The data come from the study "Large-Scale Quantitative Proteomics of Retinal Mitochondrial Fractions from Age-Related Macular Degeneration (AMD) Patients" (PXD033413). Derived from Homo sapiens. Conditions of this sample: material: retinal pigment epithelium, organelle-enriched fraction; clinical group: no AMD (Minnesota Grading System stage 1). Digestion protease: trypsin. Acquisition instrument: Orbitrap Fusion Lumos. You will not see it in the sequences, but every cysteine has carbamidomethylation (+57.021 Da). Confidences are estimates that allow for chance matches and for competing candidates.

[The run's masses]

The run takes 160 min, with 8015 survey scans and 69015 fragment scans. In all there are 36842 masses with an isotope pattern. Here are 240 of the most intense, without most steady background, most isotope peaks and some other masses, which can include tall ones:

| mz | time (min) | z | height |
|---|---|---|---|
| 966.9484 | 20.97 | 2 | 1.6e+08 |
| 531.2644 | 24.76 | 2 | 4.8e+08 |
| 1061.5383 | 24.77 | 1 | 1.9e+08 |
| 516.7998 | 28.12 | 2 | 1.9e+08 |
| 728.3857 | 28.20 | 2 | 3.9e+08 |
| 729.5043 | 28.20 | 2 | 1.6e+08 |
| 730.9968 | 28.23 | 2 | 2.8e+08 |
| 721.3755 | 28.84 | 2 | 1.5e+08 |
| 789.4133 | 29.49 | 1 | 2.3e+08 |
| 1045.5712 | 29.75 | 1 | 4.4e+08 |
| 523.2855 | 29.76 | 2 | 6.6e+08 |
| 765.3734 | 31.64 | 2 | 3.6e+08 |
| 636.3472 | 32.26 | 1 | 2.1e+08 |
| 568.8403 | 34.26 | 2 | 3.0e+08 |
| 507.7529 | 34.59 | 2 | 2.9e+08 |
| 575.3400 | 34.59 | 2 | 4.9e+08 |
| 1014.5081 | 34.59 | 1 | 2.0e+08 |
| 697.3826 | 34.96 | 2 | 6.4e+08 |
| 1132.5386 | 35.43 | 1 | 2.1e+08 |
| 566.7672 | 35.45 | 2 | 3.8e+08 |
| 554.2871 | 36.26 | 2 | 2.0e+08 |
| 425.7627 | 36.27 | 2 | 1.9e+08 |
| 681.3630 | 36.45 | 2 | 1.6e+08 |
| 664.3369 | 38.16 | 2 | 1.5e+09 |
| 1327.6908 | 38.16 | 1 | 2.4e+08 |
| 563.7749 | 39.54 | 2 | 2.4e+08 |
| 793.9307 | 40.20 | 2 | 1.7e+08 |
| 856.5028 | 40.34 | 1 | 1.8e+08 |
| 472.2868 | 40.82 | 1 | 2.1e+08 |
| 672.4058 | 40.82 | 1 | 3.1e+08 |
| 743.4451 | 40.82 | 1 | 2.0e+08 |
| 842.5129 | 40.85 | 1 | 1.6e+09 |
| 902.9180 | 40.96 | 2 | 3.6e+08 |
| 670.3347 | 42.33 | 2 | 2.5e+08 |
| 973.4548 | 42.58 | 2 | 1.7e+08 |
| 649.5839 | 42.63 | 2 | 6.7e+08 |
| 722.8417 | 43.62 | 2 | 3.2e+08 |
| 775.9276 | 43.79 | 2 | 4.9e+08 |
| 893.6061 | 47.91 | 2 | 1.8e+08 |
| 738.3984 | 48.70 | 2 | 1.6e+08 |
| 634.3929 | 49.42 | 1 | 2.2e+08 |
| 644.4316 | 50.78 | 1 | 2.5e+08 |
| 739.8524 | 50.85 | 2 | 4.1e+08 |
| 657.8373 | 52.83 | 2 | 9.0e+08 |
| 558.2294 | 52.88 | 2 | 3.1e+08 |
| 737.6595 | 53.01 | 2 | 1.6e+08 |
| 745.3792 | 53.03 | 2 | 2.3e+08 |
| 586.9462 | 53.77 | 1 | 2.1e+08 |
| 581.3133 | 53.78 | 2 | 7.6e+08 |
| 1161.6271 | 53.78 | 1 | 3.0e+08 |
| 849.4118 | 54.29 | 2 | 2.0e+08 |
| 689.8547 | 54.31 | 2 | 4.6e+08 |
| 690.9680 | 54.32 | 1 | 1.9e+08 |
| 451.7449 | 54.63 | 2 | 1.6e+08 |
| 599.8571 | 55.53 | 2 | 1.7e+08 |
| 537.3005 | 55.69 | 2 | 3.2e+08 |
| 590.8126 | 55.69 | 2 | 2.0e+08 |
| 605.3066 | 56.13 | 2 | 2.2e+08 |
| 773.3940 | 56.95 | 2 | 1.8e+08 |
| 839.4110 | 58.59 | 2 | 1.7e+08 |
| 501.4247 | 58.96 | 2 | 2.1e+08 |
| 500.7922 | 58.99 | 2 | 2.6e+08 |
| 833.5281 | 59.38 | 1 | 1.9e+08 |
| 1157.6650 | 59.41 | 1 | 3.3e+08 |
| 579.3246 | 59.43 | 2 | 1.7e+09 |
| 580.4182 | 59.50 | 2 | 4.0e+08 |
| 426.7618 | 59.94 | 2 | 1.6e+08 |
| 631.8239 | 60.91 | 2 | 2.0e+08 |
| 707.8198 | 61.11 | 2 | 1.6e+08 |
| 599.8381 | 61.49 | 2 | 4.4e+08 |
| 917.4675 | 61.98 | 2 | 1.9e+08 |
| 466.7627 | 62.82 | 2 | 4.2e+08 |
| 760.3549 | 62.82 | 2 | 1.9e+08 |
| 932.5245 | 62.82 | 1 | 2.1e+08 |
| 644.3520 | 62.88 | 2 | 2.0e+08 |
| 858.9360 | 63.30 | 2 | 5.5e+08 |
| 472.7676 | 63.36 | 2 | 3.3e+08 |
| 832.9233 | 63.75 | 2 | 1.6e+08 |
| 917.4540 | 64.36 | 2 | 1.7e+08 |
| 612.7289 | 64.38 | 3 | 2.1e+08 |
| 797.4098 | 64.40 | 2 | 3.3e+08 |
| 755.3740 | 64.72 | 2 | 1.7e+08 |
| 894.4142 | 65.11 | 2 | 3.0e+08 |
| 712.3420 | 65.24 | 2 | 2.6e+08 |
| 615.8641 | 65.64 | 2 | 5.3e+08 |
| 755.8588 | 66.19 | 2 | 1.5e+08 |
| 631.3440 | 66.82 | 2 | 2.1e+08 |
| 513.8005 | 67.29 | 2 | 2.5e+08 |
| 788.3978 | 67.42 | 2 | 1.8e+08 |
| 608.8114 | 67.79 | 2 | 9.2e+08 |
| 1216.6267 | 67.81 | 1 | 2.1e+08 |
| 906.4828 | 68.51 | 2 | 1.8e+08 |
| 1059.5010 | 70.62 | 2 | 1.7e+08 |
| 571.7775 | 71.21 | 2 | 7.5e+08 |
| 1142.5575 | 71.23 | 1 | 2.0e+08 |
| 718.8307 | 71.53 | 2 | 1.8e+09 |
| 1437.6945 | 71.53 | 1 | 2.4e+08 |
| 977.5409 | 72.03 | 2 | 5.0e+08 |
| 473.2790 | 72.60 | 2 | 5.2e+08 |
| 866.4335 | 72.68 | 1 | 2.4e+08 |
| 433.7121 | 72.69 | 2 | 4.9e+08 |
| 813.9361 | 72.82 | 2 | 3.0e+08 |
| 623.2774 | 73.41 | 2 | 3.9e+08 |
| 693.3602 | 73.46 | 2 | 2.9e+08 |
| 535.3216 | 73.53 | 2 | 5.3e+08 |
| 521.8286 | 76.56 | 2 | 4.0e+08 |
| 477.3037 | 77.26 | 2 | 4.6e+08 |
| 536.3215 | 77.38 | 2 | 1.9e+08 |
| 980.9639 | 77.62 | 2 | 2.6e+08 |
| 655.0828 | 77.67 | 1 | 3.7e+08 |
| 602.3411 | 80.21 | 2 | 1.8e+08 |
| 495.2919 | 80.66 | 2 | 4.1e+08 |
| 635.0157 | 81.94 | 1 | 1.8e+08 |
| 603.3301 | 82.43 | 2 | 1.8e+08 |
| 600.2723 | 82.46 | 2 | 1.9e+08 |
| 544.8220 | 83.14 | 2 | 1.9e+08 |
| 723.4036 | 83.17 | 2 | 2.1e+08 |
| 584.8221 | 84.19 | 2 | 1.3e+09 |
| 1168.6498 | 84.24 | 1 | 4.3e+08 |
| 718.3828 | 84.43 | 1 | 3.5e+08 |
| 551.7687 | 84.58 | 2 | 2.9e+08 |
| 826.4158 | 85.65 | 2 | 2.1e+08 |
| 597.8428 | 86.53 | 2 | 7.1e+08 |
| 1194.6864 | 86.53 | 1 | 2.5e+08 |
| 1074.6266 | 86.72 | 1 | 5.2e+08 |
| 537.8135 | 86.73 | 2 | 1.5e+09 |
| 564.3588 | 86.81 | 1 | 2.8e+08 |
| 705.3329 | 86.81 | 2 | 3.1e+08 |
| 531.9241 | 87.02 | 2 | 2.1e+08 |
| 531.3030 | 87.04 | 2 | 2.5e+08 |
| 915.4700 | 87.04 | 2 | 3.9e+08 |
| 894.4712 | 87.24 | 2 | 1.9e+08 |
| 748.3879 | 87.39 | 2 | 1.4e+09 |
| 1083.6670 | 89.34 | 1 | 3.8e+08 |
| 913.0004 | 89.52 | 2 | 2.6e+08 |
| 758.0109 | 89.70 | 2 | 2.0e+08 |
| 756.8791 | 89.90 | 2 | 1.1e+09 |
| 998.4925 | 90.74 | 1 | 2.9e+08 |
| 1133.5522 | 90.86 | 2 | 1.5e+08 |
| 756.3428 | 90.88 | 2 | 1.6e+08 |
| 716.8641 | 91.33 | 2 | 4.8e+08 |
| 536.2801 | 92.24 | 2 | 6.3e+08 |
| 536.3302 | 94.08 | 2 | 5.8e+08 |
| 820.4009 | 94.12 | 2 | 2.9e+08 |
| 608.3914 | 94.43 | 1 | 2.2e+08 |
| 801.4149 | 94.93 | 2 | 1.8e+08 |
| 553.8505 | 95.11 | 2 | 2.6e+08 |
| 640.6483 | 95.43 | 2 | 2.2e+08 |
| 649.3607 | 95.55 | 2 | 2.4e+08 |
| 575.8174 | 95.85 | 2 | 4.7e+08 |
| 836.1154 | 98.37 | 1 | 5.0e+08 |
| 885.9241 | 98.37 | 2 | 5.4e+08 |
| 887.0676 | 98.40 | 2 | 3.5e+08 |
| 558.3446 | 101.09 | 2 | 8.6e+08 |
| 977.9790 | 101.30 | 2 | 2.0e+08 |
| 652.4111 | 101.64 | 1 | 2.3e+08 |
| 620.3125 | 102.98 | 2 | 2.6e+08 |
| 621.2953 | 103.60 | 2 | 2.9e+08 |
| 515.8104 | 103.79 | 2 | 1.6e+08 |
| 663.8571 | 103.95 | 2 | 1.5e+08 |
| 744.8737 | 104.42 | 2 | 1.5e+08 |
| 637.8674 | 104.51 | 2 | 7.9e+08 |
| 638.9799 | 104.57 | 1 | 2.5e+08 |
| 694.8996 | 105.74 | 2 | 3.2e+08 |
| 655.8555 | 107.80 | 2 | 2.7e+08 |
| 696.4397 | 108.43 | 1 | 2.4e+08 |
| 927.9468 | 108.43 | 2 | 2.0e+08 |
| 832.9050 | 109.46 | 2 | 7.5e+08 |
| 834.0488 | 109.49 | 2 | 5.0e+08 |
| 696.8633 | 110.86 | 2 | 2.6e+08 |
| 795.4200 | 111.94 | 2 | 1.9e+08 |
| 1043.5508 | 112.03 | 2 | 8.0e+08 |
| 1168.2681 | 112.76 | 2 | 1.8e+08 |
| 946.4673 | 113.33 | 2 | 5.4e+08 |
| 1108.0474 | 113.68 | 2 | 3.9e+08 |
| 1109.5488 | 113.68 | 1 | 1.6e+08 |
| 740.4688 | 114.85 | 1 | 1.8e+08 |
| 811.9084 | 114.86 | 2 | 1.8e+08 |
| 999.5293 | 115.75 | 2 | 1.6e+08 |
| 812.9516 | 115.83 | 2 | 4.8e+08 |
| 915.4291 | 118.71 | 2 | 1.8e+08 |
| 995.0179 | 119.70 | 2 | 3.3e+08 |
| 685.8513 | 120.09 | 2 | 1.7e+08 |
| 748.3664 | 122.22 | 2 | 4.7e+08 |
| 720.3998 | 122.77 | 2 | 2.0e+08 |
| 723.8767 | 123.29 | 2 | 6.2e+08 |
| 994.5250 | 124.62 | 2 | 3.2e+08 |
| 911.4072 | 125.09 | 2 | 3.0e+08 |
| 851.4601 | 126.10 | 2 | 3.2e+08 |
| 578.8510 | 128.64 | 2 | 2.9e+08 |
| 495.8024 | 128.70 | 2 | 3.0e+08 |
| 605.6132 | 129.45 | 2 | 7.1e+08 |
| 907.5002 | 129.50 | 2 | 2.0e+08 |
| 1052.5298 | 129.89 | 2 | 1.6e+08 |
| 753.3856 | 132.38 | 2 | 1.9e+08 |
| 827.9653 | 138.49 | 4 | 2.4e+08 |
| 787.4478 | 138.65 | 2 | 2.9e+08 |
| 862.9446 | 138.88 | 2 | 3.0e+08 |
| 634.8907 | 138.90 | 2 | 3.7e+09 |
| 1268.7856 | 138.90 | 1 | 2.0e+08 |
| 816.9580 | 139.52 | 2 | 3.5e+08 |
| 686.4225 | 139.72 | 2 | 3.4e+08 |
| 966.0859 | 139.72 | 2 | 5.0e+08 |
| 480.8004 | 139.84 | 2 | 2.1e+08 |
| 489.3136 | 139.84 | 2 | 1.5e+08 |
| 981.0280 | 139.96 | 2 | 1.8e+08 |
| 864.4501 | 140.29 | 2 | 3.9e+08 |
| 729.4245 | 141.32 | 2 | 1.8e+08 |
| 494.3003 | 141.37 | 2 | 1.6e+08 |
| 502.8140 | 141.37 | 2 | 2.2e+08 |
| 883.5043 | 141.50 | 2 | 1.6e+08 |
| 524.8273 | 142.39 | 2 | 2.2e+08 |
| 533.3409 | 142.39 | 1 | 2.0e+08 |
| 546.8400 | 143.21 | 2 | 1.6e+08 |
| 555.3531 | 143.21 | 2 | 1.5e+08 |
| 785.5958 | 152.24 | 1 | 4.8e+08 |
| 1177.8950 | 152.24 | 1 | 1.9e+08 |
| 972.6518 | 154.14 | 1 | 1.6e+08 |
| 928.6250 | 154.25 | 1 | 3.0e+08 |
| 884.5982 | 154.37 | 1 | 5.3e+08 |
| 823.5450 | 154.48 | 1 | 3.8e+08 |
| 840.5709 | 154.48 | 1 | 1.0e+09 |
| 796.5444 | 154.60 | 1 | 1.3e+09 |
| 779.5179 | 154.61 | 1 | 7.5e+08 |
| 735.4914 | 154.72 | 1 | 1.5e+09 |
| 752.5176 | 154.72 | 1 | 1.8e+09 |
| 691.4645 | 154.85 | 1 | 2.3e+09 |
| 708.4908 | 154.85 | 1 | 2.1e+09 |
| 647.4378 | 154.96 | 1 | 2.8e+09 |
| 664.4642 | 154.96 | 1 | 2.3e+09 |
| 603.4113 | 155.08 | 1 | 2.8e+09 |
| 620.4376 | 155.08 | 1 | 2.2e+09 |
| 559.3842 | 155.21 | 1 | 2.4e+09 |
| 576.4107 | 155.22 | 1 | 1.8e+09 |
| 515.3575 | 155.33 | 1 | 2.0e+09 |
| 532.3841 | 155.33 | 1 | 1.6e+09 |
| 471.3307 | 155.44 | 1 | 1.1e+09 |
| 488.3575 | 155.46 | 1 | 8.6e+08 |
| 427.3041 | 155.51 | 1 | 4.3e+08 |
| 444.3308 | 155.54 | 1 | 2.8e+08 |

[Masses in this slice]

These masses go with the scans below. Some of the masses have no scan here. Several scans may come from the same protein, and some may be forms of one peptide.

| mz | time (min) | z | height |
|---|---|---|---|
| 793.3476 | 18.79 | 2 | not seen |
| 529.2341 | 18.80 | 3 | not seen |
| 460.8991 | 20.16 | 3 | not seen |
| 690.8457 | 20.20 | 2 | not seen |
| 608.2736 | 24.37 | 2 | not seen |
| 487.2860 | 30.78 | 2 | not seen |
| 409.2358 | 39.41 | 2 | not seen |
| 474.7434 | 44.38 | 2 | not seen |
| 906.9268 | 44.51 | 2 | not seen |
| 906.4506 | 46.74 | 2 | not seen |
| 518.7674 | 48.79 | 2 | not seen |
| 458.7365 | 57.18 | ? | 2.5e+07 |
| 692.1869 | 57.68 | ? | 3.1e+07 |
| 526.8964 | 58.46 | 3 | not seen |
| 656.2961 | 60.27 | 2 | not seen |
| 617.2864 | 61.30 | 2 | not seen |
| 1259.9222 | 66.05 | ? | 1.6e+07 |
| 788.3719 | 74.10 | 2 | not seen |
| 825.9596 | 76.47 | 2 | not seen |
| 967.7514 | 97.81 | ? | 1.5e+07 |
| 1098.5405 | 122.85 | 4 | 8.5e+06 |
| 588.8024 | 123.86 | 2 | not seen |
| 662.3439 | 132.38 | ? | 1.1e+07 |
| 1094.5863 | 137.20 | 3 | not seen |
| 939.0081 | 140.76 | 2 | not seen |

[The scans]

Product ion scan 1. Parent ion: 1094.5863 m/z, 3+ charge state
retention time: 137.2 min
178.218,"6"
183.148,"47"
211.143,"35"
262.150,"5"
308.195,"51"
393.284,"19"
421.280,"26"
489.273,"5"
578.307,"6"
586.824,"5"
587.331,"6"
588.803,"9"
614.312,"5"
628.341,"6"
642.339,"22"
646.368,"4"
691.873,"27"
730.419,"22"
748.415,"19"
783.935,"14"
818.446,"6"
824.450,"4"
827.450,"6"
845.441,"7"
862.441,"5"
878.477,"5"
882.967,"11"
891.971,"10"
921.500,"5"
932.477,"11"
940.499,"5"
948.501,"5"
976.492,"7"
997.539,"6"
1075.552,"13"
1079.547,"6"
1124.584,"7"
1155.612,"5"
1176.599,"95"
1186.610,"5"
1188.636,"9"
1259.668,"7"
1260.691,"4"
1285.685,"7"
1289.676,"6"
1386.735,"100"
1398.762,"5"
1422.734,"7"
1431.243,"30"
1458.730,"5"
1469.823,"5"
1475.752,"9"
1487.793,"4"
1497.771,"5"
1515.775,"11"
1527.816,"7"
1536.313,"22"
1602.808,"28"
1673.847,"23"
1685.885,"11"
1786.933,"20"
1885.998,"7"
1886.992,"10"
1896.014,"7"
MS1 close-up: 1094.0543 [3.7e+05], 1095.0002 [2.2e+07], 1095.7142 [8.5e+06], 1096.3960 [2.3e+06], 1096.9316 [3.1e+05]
Annotated peaks: 262.150: y2; 489.273: y4; 730.419: y6; 845.441: y7; 932.477: y8; 1079.547: y9; 1176.599: y10; 588.803: y10^2; 1289.676: y11; 1386.735: y12; 1515.775: y13; 1602.808: y14; 1673.847: y15; 1786.933: y16; 1885.998: y17; 1124.584: y20^2; 1431.243: y26^2; 1487.793: y27^2; 1536.313: y28^2; 211.143: b2; 308.195: b3; 421.280: b4; 748.415: b14^2; 1896.014: b18; 948.501: b18^2; 1497.771: y13-H2O; 1422.734: y26-NH3^2; 183.148: a2; 393.284: a4; 614.312: int(PSLTSQ); 646.368: int(PHQVLA); 1886.992: y17 M+1
ID: LPPLPSLTSQPHQVLASEPIPFSDLQQVSR
Reliability: near certain
Lower-ranked matches: none in contention
Source protein: Ragulator complex protein LAMTOR1 (LAMTOR1, Q6IAA8)

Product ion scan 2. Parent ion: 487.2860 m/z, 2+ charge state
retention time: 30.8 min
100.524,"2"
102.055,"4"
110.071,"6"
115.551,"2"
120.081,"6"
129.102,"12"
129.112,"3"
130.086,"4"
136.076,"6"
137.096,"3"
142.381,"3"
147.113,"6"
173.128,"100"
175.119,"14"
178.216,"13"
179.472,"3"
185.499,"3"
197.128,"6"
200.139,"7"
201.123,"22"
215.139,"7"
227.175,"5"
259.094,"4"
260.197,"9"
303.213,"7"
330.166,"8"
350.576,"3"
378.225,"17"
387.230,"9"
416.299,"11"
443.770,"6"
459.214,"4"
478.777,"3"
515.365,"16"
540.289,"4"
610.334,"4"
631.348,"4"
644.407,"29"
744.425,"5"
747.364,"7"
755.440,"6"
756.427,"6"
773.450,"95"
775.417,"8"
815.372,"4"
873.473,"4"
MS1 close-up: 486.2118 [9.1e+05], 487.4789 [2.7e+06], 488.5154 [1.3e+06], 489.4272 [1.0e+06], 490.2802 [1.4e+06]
Annotated peaks: 175.119: y1; 303.213: y2; 416.299: y3; 515.365: y4; 644.407: y5; 773.450: y6; 387.230: y6^2; 443.770: y7^2; 201.123: b2; 330.166: b3; 755.440: y6-H2O; 756.427: y6-NH3; 378.225: y6-H2O^2; 173.128: a2; 478.777: p-NH3^2; 259.094: int(EE); 102.055: imm(E); 129.112: imm(R)
ID: SIEEVIKR
Reliability: near certain
Lower-ranked matches: none in contention
Source protein: Retinaldehyde dehydrogenase 3 (ALDH1A3, P47895)

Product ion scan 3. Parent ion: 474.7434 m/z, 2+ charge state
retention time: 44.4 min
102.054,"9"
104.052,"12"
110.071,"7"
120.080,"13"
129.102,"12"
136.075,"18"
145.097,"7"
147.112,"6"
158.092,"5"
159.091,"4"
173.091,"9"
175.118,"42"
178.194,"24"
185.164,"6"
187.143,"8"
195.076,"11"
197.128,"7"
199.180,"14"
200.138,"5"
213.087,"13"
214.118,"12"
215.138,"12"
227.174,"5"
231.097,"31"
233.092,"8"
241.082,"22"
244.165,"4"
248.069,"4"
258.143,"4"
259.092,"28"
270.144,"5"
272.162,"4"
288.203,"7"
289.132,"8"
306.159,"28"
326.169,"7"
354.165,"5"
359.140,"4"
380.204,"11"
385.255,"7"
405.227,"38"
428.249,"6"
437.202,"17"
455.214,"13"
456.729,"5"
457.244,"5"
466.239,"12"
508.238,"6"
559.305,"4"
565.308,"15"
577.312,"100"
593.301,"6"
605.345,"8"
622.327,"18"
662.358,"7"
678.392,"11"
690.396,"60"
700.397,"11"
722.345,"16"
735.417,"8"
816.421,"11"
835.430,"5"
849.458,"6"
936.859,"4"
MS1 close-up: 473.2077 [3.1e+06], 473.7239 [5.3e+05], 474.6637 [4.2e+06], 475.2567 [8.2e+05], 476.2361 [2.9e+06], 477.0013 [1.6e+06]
Annotated peaks: 175.118: y1; 306.159: y2; 405.227: y3; 577.312: y5; 690.396: y6; 259.092: b2; 158.092: y1-NH3; 289.132: y2-NH3; 559.305: y5-H2O; 241.082: b2-H2O; 354.165: b3-H2O; 455.214: b4-H2O; 102.054: a1; 231.097: a2; 145.097: int(TA-CO); 173.091: int(TA); 187.143: int(LT-CO); 197.128: int(LT-H2O); 215.138: int(LT); 272.162: int(TAV); 104.052: imm(M)
ID: EELTAVMR
Reliability: near certain
Lower-ranked matches: none in contention
Source protein: Amine oxidase [copper-containing] 3 (AOC3, Q16853) (or a close relative)

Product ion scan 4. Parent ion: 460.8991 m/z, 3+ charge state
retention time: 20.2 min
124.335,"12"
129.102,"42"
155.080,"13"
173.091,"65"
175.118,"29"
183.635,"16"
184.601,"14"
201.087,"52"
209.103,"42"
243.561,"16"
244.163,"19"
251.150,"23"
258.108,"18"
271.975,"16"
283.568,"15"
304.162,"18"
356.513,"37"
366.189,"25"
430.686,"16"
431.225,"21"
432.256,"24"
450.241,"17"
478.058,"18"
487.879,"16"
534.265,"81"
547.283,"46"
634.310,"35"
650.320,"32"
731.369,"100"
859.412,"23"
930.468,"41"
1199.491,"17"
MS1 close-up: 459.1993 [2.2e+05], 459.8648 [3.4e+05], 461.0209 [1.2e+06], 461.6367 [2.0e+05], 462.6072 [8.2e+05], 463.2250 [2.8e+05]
Annotated peaks: 175.118: y1; 304.162: y2; 432.256: y3; 547.283: y4; 634.310: y5; 731.369: y6; 366.189: y6^2; 859.412: y7; 930.468: y8; 534.265: y9^2; 356.513: y9^3; 201.087: b2; 650.320: b6; 173.091: a2; 209.103: int(HA); 251.150: int(IH)
ID: AEIHAQPSDKER
Reliability: near certain
Lower-ranked matches: none in contention
Source protein: Isoform Alpha-6X1A of Integrin alpha-6 (ITGA6, P23229-2) (or a close relative)

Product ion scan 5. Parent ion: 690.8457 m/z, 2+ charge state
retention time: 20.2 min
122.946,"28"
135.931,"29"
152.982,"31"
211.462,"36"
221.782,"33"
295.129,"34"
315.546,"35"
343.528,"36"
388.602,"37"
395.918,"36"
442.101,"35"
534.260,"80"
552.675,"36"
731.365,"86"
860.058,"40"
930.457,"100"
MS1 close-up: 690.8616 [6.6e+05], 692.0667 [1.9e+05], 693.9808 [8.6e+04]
Same neutral mass as scan 4, at another charge and at about the same time. Shared peaks include scan 4's y6, y8 and y9^2.
Annotated peaks: 731.365: y6; 930.457: y8; 534.260: y9^2
ID: AEIHAQPSDKER
Reliability: very likely
Lower-ranked matches: none in contention
Source protein: Isoform Alpha-6X1A of Integrin alpha-6 (ITGA6, P23229-2) (or a close relative)

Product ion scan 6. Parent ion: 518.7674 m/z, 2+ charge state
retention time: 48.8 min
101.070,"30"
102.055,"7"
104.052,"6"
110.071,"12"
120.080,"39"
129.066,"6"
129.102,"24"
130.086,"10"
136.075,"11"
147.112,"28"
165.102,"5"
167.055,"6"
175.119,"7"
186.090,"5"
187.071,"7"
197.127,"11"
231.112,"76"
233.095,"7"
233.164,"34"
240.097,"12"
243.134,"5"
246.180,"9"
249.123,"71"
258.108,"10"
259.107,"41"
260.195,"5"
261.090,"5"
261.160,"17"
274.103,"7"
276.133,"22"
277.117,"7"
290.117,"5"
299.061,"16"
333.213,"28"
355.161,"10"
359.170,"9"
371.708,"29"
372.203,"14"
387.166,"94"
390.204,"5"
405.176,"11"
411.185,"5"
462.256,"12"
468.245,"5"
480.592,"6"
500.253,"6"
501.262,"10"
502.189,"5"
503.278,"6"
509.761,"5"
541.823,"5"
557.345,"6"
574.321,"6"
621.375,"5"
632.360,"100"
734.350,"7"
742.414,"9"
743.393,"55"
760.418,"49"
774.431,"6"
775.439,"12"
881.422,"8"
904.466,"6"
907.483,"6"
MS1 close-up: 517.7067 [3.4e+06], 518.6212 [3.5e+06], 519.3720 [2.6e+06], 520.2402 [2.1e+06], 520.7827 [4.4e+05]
Annotated peaks: 147.112: y1; 246.180: y2; 333.213: y3; 462.256: y4; 632.360: y6; 760.418: y7; 907.483: y8; 277.117: b2; 405.176: b3; 129.102: y1-H2O; 130.086: y1-NH3; 501.262: y5-H2O; 742.414: y7-H2O; 743.393: y7-NH3; 371.708: y7-H2O^2; 372.203: y7-NH3^2; 259.107: b2-H2O; 387.166: b3-H2O; 500.253: b4-H2O; 102.055: a1; 249.123: a2; 509.761: p-H2O^2; 187.071: int(GE); 274.103: int(GES); 276.133: int(FQ); 101.070: imm(Q); 120.080: imm(F)
ID: EFQLGESVK
Reliability: near certain
Lower-ranked matches: none in contention
Source protein: Guanine nucleotide-binding protein subunit alpha-13 (GNA13, Q14344) (or a close relative)

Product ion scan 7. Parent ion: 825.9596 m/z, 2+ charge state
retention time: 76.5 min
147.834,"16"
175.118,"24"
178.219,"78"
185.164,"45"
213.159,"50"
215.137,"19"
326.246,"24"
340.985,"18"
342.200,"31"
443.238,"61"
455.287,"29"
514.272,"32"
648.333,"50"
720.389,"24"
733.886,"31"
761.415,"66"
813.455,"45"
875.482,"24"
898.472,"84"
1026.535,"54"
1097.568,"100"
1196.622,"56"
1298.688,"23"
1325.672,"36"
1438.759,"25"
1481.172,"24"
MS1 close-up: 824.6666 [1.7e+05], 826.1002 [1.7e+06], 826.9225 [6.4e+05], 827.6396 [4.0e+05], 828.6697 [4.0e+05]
Annotated peaks: 175.118: y1; 648.333: y6; 761.415: y7; 898.472: y8; 1026.535: y9; 1097.568: y10; 1196.622: y11; 1325.672: y12; 1438.759: y13; 213.159: b2; 326.246: b3; 455.287: b4; 185.164: a2; 342.200: int(VLE)
ID: LVLEVAQHLGESTVR
Reliability: near certain
Lower-ranked matches: none in contention
Source protein: ATP synthase F(1) complex subunit beta, mitochondrial (ATP5F1B, P06576)

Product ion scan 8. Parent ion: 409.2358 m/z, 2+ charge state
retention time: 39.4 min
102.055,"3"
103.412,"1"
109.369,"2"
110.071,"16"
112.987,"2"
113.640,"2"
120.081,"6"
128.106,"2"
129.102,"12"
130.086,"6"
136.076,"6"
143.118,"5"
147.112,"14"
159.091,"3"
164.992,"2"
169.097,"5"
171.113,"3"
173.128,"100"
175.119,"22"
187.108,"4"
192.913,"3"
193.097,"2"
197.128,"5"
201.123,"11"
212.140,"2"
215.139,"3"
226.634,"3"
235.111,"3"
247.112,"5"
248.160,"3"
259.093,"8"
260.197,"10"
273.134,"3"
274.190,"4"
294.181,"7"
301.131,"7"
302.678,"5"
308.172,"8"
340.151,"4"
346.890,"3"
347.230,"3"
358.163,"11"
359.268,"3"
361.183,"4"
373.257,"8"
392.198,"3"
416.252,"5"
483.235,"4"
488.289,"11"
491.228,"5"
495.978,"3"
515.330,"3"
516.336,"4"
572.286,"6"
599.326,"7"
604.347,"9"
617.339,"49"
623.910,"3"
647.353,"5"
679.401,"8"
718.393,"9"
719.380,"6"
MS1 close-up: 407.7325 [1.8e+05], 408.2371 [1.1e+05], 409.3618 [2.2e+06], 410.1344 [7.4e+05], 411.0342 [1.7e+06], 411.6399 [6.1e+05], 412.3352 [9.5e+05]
Relative to scan 2, this peptide measures about 156.10 Da lighter. Recurring here: scan 2's b2. Shifted by that mass: scan 2's y2 to 147.112 (y1 here), y3 to 260.197 (y2 here), y4 to 359.268 (y3 here), y6 to 617.339 (y5 here).
Annotated peaks: 147.112: y1; 260.197: y2; 359.268: y3; 617.339: y5; 201.123: b2; 129.102: y1-H2O; 130.086: y1-NH3; 173.128: a2; 259.093: int(EE); 340.151: int(EEV-H2O); 358.163: int(EEV); 102.055: imm(E)
ID: SIEEVIK
Reliability: likely
Lower-ranked matches: none in contention
Source protein: Retinaldehyde dehydrogenase 3 (ALDH1A3, P47895) (or a close relative), if the peptide is right

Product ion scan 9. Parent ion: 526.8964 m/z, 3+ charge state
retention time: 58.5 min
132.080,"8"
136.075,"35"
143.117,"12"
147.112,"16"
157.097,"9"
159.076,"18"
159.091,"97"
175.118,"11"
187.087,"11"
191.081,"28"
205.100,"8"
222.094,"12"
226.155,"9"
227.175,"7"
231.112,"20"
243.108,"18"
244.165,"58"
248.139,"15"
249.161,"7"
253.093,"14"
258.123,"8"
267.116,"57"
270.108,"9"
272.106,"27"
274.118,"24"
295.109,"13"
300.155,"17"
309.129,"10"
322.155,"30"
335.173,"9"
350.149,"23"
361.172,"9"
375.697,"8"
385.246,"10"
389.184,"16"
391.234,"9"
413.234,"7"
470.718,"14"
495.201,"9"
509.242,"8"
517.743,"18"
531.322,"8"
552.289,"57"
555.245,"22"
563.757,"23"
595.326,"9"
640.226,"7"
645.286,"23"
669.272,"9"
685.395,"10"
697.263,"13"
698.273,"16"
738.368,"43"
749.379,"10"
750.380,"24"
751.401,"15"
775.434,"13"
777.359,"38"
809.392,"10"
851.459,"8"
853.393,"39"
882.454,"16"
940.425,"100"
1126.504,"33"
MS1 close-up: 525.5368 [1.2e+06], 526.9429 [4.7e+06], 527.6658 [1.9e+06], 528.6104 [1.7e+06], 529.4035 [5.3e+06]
Annotated peaks: 147.112: y1; 244.165: y2; 248.139: y4^2; 552.289: y5; 738.368: y6; 853.393: y7; 940.425: y8; 470.718: y8^2; 1126.504: y9; 563.757: y9^2; 645.286: y10^2; 159.076: b2; 226.155: y2-H2O; 361.172: y6-NH3^2; 555.245: y9-NH3^2; 272.106: b3-H2O; 267.116: int(MY-CO); 274.118: int(WS); 295.109: int(MY); 309.129: int(GNH); 322.155: int(YW-CO); 350.149: int(YW); 136.075: imm(Y); 159.091: imm(W)
ID: GTMYWSDWGNHPK
Reliability: near certain
Lower-ranked matches: none in contention
Source protein: Prolow-density lipoprotein receptor-related protein 1 (LRP1, Q07954)

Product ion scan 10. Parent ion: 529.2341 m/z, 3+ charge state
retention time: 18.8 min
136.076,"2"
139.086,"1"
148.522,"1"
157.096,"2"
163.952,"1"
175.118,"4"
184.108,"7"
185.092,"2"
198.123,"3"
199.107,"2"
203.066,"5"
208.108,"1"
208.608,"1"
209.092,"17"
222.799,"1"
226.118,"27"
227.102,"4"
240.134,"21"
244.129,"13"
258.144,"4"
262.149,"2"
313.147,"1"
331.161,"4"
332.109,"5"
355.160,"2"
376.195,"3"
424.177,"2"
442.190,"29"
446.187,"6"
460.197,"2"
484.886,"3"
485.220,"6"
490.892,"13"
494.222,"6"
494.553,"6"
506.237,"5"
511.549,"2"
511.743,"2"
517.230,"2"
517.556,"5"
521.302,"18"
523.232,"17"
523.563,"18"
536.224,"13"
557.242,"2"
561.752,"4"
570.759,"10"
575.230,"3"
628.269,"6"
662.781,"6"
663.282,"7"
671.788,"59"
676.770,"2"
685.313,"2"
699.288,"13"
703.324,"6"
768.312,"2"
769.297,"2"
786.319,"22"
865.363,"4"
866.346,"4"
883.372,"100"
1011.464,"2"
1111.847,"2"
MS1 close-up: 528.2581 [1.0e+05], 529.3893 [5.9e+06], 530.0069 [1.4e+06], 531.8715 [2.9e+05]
Annotated peaks: 175.118: y1; 262.149: y2; 376.195: y3; 536.224: y4; 699.288: y5; 786.319: y6; 883.372: y7; 442.190: y7^2; 1011.464: y8; 506.237: y8^2; 570.759: y9^2; 628.269: y10^2; 671.788: y11^2; 490.892: y12^3; 244.129: b2; 331.161: b3; 446.187: b4; 575.230: b5; 703.324: b6; 662.781: b11^2; 768.312: y6-H2O; 769.297: y6-NH3; 865.363: y7-H2O; 866.346: y7-NH3; 561.752: y9-H2O^2; 226.118: b2-H2O; 227.102: b2-NH3; 313.147: b3-H2O; 685.313: b6-H2O; 517.230: b9-NH3^2; 523.232: p-H2O^3; 523.563: p-NH3^3; 157.096: int(PS-CO); 185.092: int(PS); 203.066: int(SD); 240.134: int(EK-H2O); 258.144: int(EK); 332.109: int(SDE); 136.076: imm(Y); 663.282: b11^2 M+1
ID: DKSDEKPSYCNSR
Reliability: near certain
Lower-ranked matches: none in contention
Source protein: Prolow-density lipoprotein receptor-related protein 1 (LRP1, Q07954)

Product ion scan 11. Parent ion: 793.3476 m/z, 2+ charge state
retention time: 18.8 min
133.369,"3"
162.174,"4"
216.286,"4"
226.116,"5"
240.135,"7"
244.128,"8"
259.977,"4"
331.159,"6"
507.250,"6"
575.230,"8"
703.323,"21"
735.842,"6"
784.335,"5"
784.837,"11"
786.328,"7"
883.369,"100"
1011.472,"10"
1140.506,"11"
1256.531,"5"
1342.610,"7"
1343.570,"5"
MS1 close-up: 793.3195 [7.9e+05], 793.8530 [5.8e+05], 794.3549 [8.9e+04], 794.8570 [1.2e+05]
The same neutral mass as scan 10, in a different charge state and at about the same time. The peaks in common include scan 10's b2, b3, b5, b6, y6, y7 and y8.
Annotated peaks: 786.328: y6; 883.369: y7; 1011.472: y8; 1140.506: y9; 735.842: y12^2; 244.128: b2; 331.159: b3; 575.230: b5; 703.323: b6; 226.116: b2-H2O; 784.335: p-H2O^2; 784.837: p-NH3^2
ID: DKSDEKPSYCNSR
Reliability: near certain
Lower-ranked matches: none in contention
Source protein: Prolow-density lipoprotein receptor-related protein 1 (LRP1, Q07954)

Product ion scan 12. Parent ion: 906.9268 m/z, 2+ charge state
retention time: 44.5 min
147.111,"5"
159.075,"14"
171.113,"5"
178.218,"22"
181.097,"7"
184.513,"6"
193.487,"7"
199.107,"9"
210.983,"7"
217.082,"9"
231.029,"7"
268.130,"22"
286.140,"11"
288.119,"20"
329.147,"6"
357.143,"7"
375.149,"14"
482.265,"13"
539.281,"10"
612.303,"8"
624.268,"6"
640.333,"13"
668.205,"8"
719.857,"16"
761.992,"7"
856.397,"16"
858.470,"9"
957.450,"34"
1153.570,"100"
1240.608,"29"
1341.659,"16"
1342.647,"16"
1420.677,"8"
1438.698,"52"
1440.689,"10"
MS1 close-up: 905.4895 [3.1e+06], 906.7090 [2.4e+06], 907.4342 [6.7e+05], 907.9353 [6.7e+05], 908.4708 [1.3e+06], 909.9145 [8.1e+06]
Annotated peaks: 147.111: y1; 482.265: y4; 539.281: y5; 640.333: y6; 1153.570: y11; 1240.608: y12; 1341.659: y13; 1438.698: y14; 719.857: y14^2; 159.075: b2; 288.119: b3; 375.149: b4; 856.397: b9; 957.450: b10; 612.303: y12-NH3^2; 1420.677: y14-H2O; 357.143: b4-H2O; 171.113: int(PT-CO); 181.097: int(PT-H2O); 199.107: int(PT); 217.082: int(ES); 268.130: int(SPT-H2O); 286.140: int(SPT)
ID: SAESPTSPVTSETGSTFK
Reliability: near certain
Lower-ranked matches: none in contention
Source protein: A-kinase anchor protein 12 (AKAP12, Q02952)

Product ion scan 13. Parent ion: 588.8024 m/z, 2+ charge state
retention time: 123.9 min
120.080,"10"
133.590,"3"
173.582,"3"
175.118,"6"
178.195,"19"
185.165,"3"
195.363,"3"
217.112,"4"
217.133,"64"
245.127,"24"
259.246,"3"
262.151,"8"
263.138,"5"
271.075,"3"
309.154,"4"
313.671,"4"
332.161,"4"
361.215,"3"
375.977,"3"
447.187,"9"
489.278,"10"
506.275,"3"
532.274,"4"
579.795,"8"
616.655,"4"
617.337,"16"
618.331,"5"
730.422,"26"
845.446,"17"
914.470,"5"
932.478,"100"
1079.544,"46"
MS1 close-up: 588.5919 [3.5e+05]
Compared with scan 1, the neutral mass is about 2105.15 Da lighter. The peaks in common include scan 1's y2, y4, y6, y7, y8 and y9.
Annotated peaks: 175.118: y1; 262.151: y2; 361.215: y3; 489.278: y4; 617.337: y5; 730.422: y6; 845.446: y7; 932.478: y8; 1079.544: y9; 245.127: b2; 332.161: b3; 447.187: b4; 914.470: y8-H2O; 217.133: a2; 579.795: p-H2O^2; 120.080: imm(F)
ID: PFSDLQQVSR
Reliability: near certain
Lower-ranked matches: none in contention
Source protein: Ragulator complex protein LAMTOR1 (LAMTOR1, Q6IAA8)

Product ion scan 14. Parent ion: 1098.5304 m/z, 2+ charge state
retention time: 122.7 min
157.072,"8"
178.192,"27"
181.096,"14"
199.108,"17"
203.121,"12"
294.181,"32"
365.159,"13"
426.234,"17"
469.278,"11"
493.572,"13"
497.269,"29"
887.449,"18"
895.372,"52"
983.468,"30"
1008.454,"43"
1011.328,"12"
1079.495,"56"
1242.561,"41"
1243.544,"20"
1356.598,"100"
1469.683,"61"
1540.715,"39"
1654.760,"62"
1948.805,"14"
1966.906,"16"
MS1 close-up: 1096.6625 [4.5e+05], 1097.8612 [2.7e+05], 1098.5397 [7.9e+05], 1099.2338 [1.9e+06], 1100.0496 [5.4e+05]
Annotated peaks: 895.372: y7; 1008.454: y8; 1079.495: y9; 1242.561: y10; 1356.598: y11; 1469.683: y12; 1540.715: y13; 1654.760: y14; 983.468: y17^2; 203.121: a2; 181.096: int(PT-H2O); 199.108: int(PT); 426.234: int(PTIN); 497.269: int(PTINA)
ID: MVPTINAINYALGNE(+14.02)M(+15.99)VCR
Reliability: toss-up
Lower-ranked matches: MVPTINAINYALGNEM(+15.99)VCR(+14.02) [long shot]
Source protein: RPE-retinal G protein-coupled receptor (RGR, P47804)

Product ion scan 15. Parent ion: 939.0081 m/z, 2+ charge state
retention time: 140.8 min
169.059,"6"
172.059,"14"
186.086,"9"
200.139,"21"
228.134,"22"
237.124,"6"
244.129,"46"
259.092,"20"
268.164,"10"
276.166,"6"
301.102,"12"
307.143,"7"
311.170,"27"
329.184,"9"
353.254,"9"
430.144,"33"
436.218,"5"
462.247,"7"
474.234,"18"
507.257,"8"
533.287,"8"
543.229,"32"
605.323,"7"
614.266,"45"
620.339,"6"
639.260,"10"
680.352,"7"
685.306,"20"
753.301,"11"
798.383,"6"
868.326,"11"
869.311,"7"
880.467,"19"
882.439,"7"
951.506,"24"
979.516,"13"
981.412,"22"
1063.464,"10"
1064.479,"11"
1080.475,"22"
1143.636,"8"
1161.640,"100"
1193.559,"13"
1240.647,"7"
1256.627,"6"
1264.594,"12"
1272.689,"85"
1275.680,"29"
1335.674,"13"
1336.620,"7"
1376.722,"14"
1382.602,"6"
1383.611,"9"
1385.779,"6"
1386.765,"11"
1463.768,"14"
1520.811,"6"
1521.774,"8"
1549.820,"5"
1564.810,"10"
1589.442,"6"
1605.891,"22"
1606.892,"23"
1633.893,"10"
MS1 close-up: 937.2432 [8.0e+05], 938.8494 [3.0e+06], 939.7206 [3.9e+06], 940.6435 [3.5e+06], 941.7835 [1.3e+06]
Annotated peaks: no ion series assigned
ID: unidentified

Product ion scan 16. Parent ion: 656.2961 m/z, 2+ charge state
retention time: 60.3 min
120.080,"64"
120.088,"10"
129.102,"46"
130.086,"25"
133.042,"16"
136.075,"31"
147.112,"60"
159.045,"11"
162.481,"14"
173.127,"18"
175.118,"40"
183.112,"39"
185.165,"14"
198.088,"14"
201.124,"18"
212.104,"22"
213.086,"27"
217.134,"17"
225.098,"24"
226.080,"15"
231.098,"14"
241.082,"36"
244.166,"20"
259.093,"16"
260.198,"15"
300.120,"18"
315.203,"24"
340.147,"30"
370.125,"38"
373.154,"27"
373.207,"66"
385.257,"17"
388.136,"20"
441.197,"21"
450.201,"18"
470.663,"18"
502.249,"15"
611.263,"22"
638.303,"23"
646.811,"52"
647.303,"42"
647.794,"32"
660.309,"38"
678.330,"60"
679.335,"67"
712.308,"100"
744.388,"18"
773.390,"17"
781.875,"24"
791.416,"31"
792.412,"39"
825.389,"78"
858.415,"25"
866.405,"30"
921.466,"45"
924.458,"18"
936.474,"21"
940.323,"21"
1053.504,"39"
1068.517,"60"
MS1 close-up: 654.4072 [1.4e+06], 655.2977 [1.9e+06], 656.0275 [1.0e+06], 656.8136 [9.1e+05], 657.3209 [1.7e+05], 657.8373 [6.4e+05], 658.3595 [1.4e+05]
Annotated peaks: 175.118: y1; 611.263: y4; 712.308: y5; 825.389: y6; 924.458: y7; 1053.504: y8; 259.093: b2; 388.136: b3; 241.082: b2-H2O; 370.125: b3-H2O; 231.098: a2; 647.303: p-H2O^2; 647.794: p-NH3^2; 120.080: imm(F); 133.042: imm(C(cam))
ID: EEEVITCFER
Reliability: near certain
Lower-ranked matches: none in contention
Source protein: Tetratricopeptide repeat protein 7A (TTC7A, Q9ULT0)

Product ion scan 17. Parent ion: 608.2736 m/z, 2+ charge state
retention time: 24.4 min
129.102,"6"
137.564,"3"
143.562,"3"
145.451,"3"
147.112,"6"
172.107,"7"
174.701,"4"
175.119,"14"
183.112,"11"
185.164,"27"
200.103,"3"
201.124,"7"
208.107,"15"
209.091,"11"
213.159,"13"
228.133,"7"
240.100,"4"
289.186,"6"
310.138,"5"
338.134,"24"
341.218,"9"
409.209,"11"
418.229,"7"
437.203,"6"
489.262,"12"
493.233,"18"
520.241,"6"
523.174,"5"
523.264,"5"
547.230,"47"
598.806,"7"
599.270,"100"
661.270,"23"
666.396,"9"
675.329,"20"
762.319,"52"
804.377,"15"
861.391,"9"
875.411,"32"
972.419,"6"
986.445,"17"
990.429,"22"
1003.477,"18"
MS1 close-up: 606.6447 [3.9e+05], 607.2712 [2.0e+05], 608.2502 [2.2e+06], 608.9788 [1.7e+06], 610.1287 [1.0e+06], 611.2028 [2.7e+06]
Annotated peaks: 175.119: y1; 547.230: y4; 661.270: y5; 762.319: y6; 861.391: y7; 990.429: y8; 972.419: y8-H2O; 208.107: b2-H2O; 209.091: b2-NH3; 338.134: b3-NH3; 437.203: b4-NH3; 599.270: p-H2O^2; 183.112: int(VT-H2O); 201.124: int(VT)
ID: QPEVTNPCDR
Reliability: near certain
Lower-ranked matches: none in contention
Source protein: Prolow-density lipoprotein receptor-related protein 1 (LRP1, Q07954)
Probably mixed in: IVQAEGEAEAAK [z=2] - 147.112: y1; 213.159: b2; 289.186: y3; 341.218: b3; 418.229: y4; 489.262: y5; 675.329: y7; 804.377: y8; 875.411: y9

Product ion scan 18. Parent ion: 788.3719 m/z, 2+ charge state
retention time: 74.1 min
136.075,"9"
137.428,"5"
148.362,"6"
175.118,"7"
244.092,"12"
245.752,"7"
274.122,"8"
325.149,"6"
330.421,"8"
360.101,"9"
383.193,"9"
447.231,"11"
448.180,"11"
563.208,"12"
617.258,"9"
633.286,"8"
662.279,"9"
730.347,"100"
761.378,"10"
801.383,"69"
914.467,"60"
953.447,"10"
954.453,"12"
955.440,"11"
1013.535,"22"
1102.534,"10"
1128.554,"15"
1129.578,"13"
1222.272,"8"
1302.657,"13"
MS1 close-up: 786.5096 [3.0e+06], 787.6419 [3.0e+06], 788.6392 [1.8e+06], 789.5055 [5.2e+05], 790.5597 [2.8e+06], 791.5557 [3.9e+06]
Annotated peaks: 175.118: y1; 447.231: y5; 730.347: y8; 801.383: y9; 914.467: y10; 1013.535: y11; 1128.554: y12; 448.180: b4; 563.208: b5; 662.279: b6; 244.092: int(QD)
ID: DGFQDVLAPGEGSAGR
Reliability: near certain
Lower-ranked matches: none in contention
Source protein: Patatin-like phospholipase domain-containing protein 6 (PNPLA6, Q8IY17)

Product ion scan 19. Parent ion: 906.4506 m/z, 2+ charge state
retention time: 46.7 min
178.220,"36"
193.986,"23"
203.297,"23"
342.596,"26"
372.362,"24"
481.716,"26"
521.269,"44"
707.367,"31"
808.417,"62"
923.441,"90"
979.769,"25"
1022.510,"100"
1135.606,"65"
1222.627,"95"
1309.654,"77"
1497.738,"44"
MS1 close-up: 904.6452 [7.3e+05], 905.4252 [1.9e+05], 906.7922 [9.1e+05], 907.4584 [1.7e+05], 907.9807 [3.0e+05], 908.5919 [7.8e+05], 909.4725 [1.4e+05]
Annotated peaks: 521.269: y5; 707.367: y7; 808.417: y8; 923.441: y9; 1022.510: y10; 1135.606: y11; 1222.627: y12; 1309.654: y13; 1497.738: y15
ID: VSQSTSSLVDTSVSATSR
Reliability: near certain
Lower-ranked matches: none in contention
Source protein: Patatin-like phospholipase domain-containing protein 6 (PNPLA6, Q8IY17)

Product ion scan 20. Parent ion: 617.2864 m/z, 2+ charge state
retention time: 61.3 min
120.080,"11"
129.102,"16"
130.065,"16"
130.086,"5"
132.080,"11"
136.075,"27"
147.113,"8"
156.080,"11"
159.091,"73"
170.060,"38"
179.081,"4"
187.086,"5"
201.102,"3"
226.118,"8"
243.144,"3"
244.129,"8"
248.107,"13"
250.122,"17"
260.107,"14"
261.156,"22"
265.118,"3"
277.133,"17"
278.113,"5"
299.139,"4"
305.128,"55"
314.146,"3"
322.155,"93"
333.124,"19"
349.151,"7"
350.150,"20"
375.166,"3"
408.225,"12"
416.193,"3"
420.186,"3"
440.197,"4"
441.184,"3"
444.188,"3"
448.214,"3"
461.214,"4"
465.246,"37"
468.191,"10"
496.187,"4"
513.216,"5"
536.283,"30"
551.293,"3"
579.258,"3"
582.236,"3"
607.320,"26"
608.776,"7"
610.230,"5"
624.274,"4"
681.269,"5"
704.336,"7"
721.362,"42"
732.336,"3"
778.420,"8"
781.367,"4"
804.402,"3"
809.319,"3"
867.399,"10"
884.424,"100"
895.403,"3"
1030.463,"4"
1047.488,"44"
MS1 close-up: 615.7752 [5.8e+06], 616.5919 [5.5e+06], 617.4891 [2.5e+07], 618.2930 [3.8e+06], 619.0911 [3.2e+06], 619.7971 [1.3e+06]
Annotated peaks: 147.113: y1; 261.156: y2; 408.225: y3; 465.246: y4; 536.283: y5; 607.320: y6; 721.362: y7; 884.424: y8; 1047.488: y9; 350.150: b2; 513.216: b3; 129.102: y1-H2O; 130.086: y1-NH3; 243.144: y2-H2O; 244.129: y2-NH3; 448.214: y4-NH3; 704.336: y7-NH3; 867.399: y8-NH3; 1030.463: y9-NH3; 610.230: b4-NH3; 681.269: b5-NH3; 809.319: b7-NH3; 322.155: a2; 608.776: p-NH3^2; 278.113: int(YN); 314.146: int(NAAG); 349.151: int(YNA); 420.186: int(YNAA); 120.080: imm(F); 136.075: imm(Y); 159.091: imm(W)
ID: WYYNAAGFNK
Reliability: near certain
Lower-ranked matches: none in contention
Source protein: Cytochrome b-c1 complex subunit 7 (UQCRB, P14927)

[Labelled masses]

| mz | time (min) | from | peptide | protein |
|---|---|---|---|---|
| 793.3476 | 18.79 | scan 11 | DKSDEKPSYCNSR | LRP1 |
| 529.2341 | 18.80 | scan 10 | DKSDEKPSYCNSR | LRP1 |
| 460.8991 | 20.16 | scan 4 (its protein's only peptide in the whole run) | AEIHAQPSDKER | ITGA6 (or a close relative) (rests on one peptide) |
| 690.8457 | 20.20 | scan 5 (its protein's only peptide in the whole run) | AEIHAQPSDKER | ITGA6 (or a close relative) (rests on one peptide) |
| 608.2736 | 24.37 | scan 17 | QPEVTNPCDR | LRP1 |
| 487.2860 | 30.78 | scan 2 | SIEEVIKR | ALDH1A3 |
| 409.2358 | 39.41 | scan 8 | SIEEVIK (uncertain) | ALDH1A3 (or a close relative), if the peptide is right |
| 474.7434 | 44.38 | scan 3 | EELTAVMR | AOC3 (or a close relative) |
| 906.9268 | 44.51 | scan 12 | SAESPTSPVTSETGSTFK | AKAP12 |
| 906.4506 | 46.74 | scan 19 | VSQSTSSLVDTSVSATSR | PNPLA6 |
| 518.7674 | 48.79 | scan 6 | EFQLGESVK | GNA13 (or a close relative) |
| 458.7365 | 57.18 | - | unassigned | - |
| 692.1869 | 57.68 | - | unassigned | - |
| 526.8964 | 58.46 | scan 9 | GTMYWSDWGNHPK | LRP1 |
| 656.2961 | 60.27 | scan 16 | EEEVITCFER | TTC7A |
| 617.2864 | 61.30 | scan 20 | WYYNAAGFNK | UQCRB |
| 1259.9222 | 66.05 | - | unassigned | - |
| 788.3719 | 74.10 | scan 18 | DGFQDVLAPGEGSAGR | PNPLA6 |
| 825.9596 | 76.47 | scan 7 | LVLEVAQHLGESTVR | ATP5F1B |
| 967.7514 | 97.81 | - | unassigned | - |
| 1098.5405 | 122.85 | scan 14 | MVPTINAINYALGNE(+14.02)M(+15.99)VCR (site uncertain) | RGR |
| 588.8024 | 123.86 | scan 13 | PFSDLQQVSR | LAMTOR1 |
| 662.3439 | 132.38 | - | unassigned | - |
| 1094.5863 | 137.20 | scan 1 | LPPLPSLTSQPHQVLASEPIPFSDLQQVSR | LAMTOR1 |
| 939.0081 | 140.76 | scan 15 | unassigned | - |

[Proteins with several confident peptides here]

- Scans 1 and 13: 2 peptides of Ragulator complex protein LAMTOR1 (LAMTOR1, Q6IAA8). These scans cover residues 105-134 of its 161 residues.
- Scans 9, 10, 11 and 17: 3 peptides of Prolow-density lipoprotein receptor-related protein 1 (LRP1, Q07954). These scans cover residues 2552-2564, 4013-4025 and 4144-4153 of its 4544 residues.
- Scans 18 and 19: 2 peptides of Patatin-like phospholipase domain-containing protein 6 (PNPLA6, Q8IY17). These scans cover residues 30-45 and 115-132 of its 1375 residues.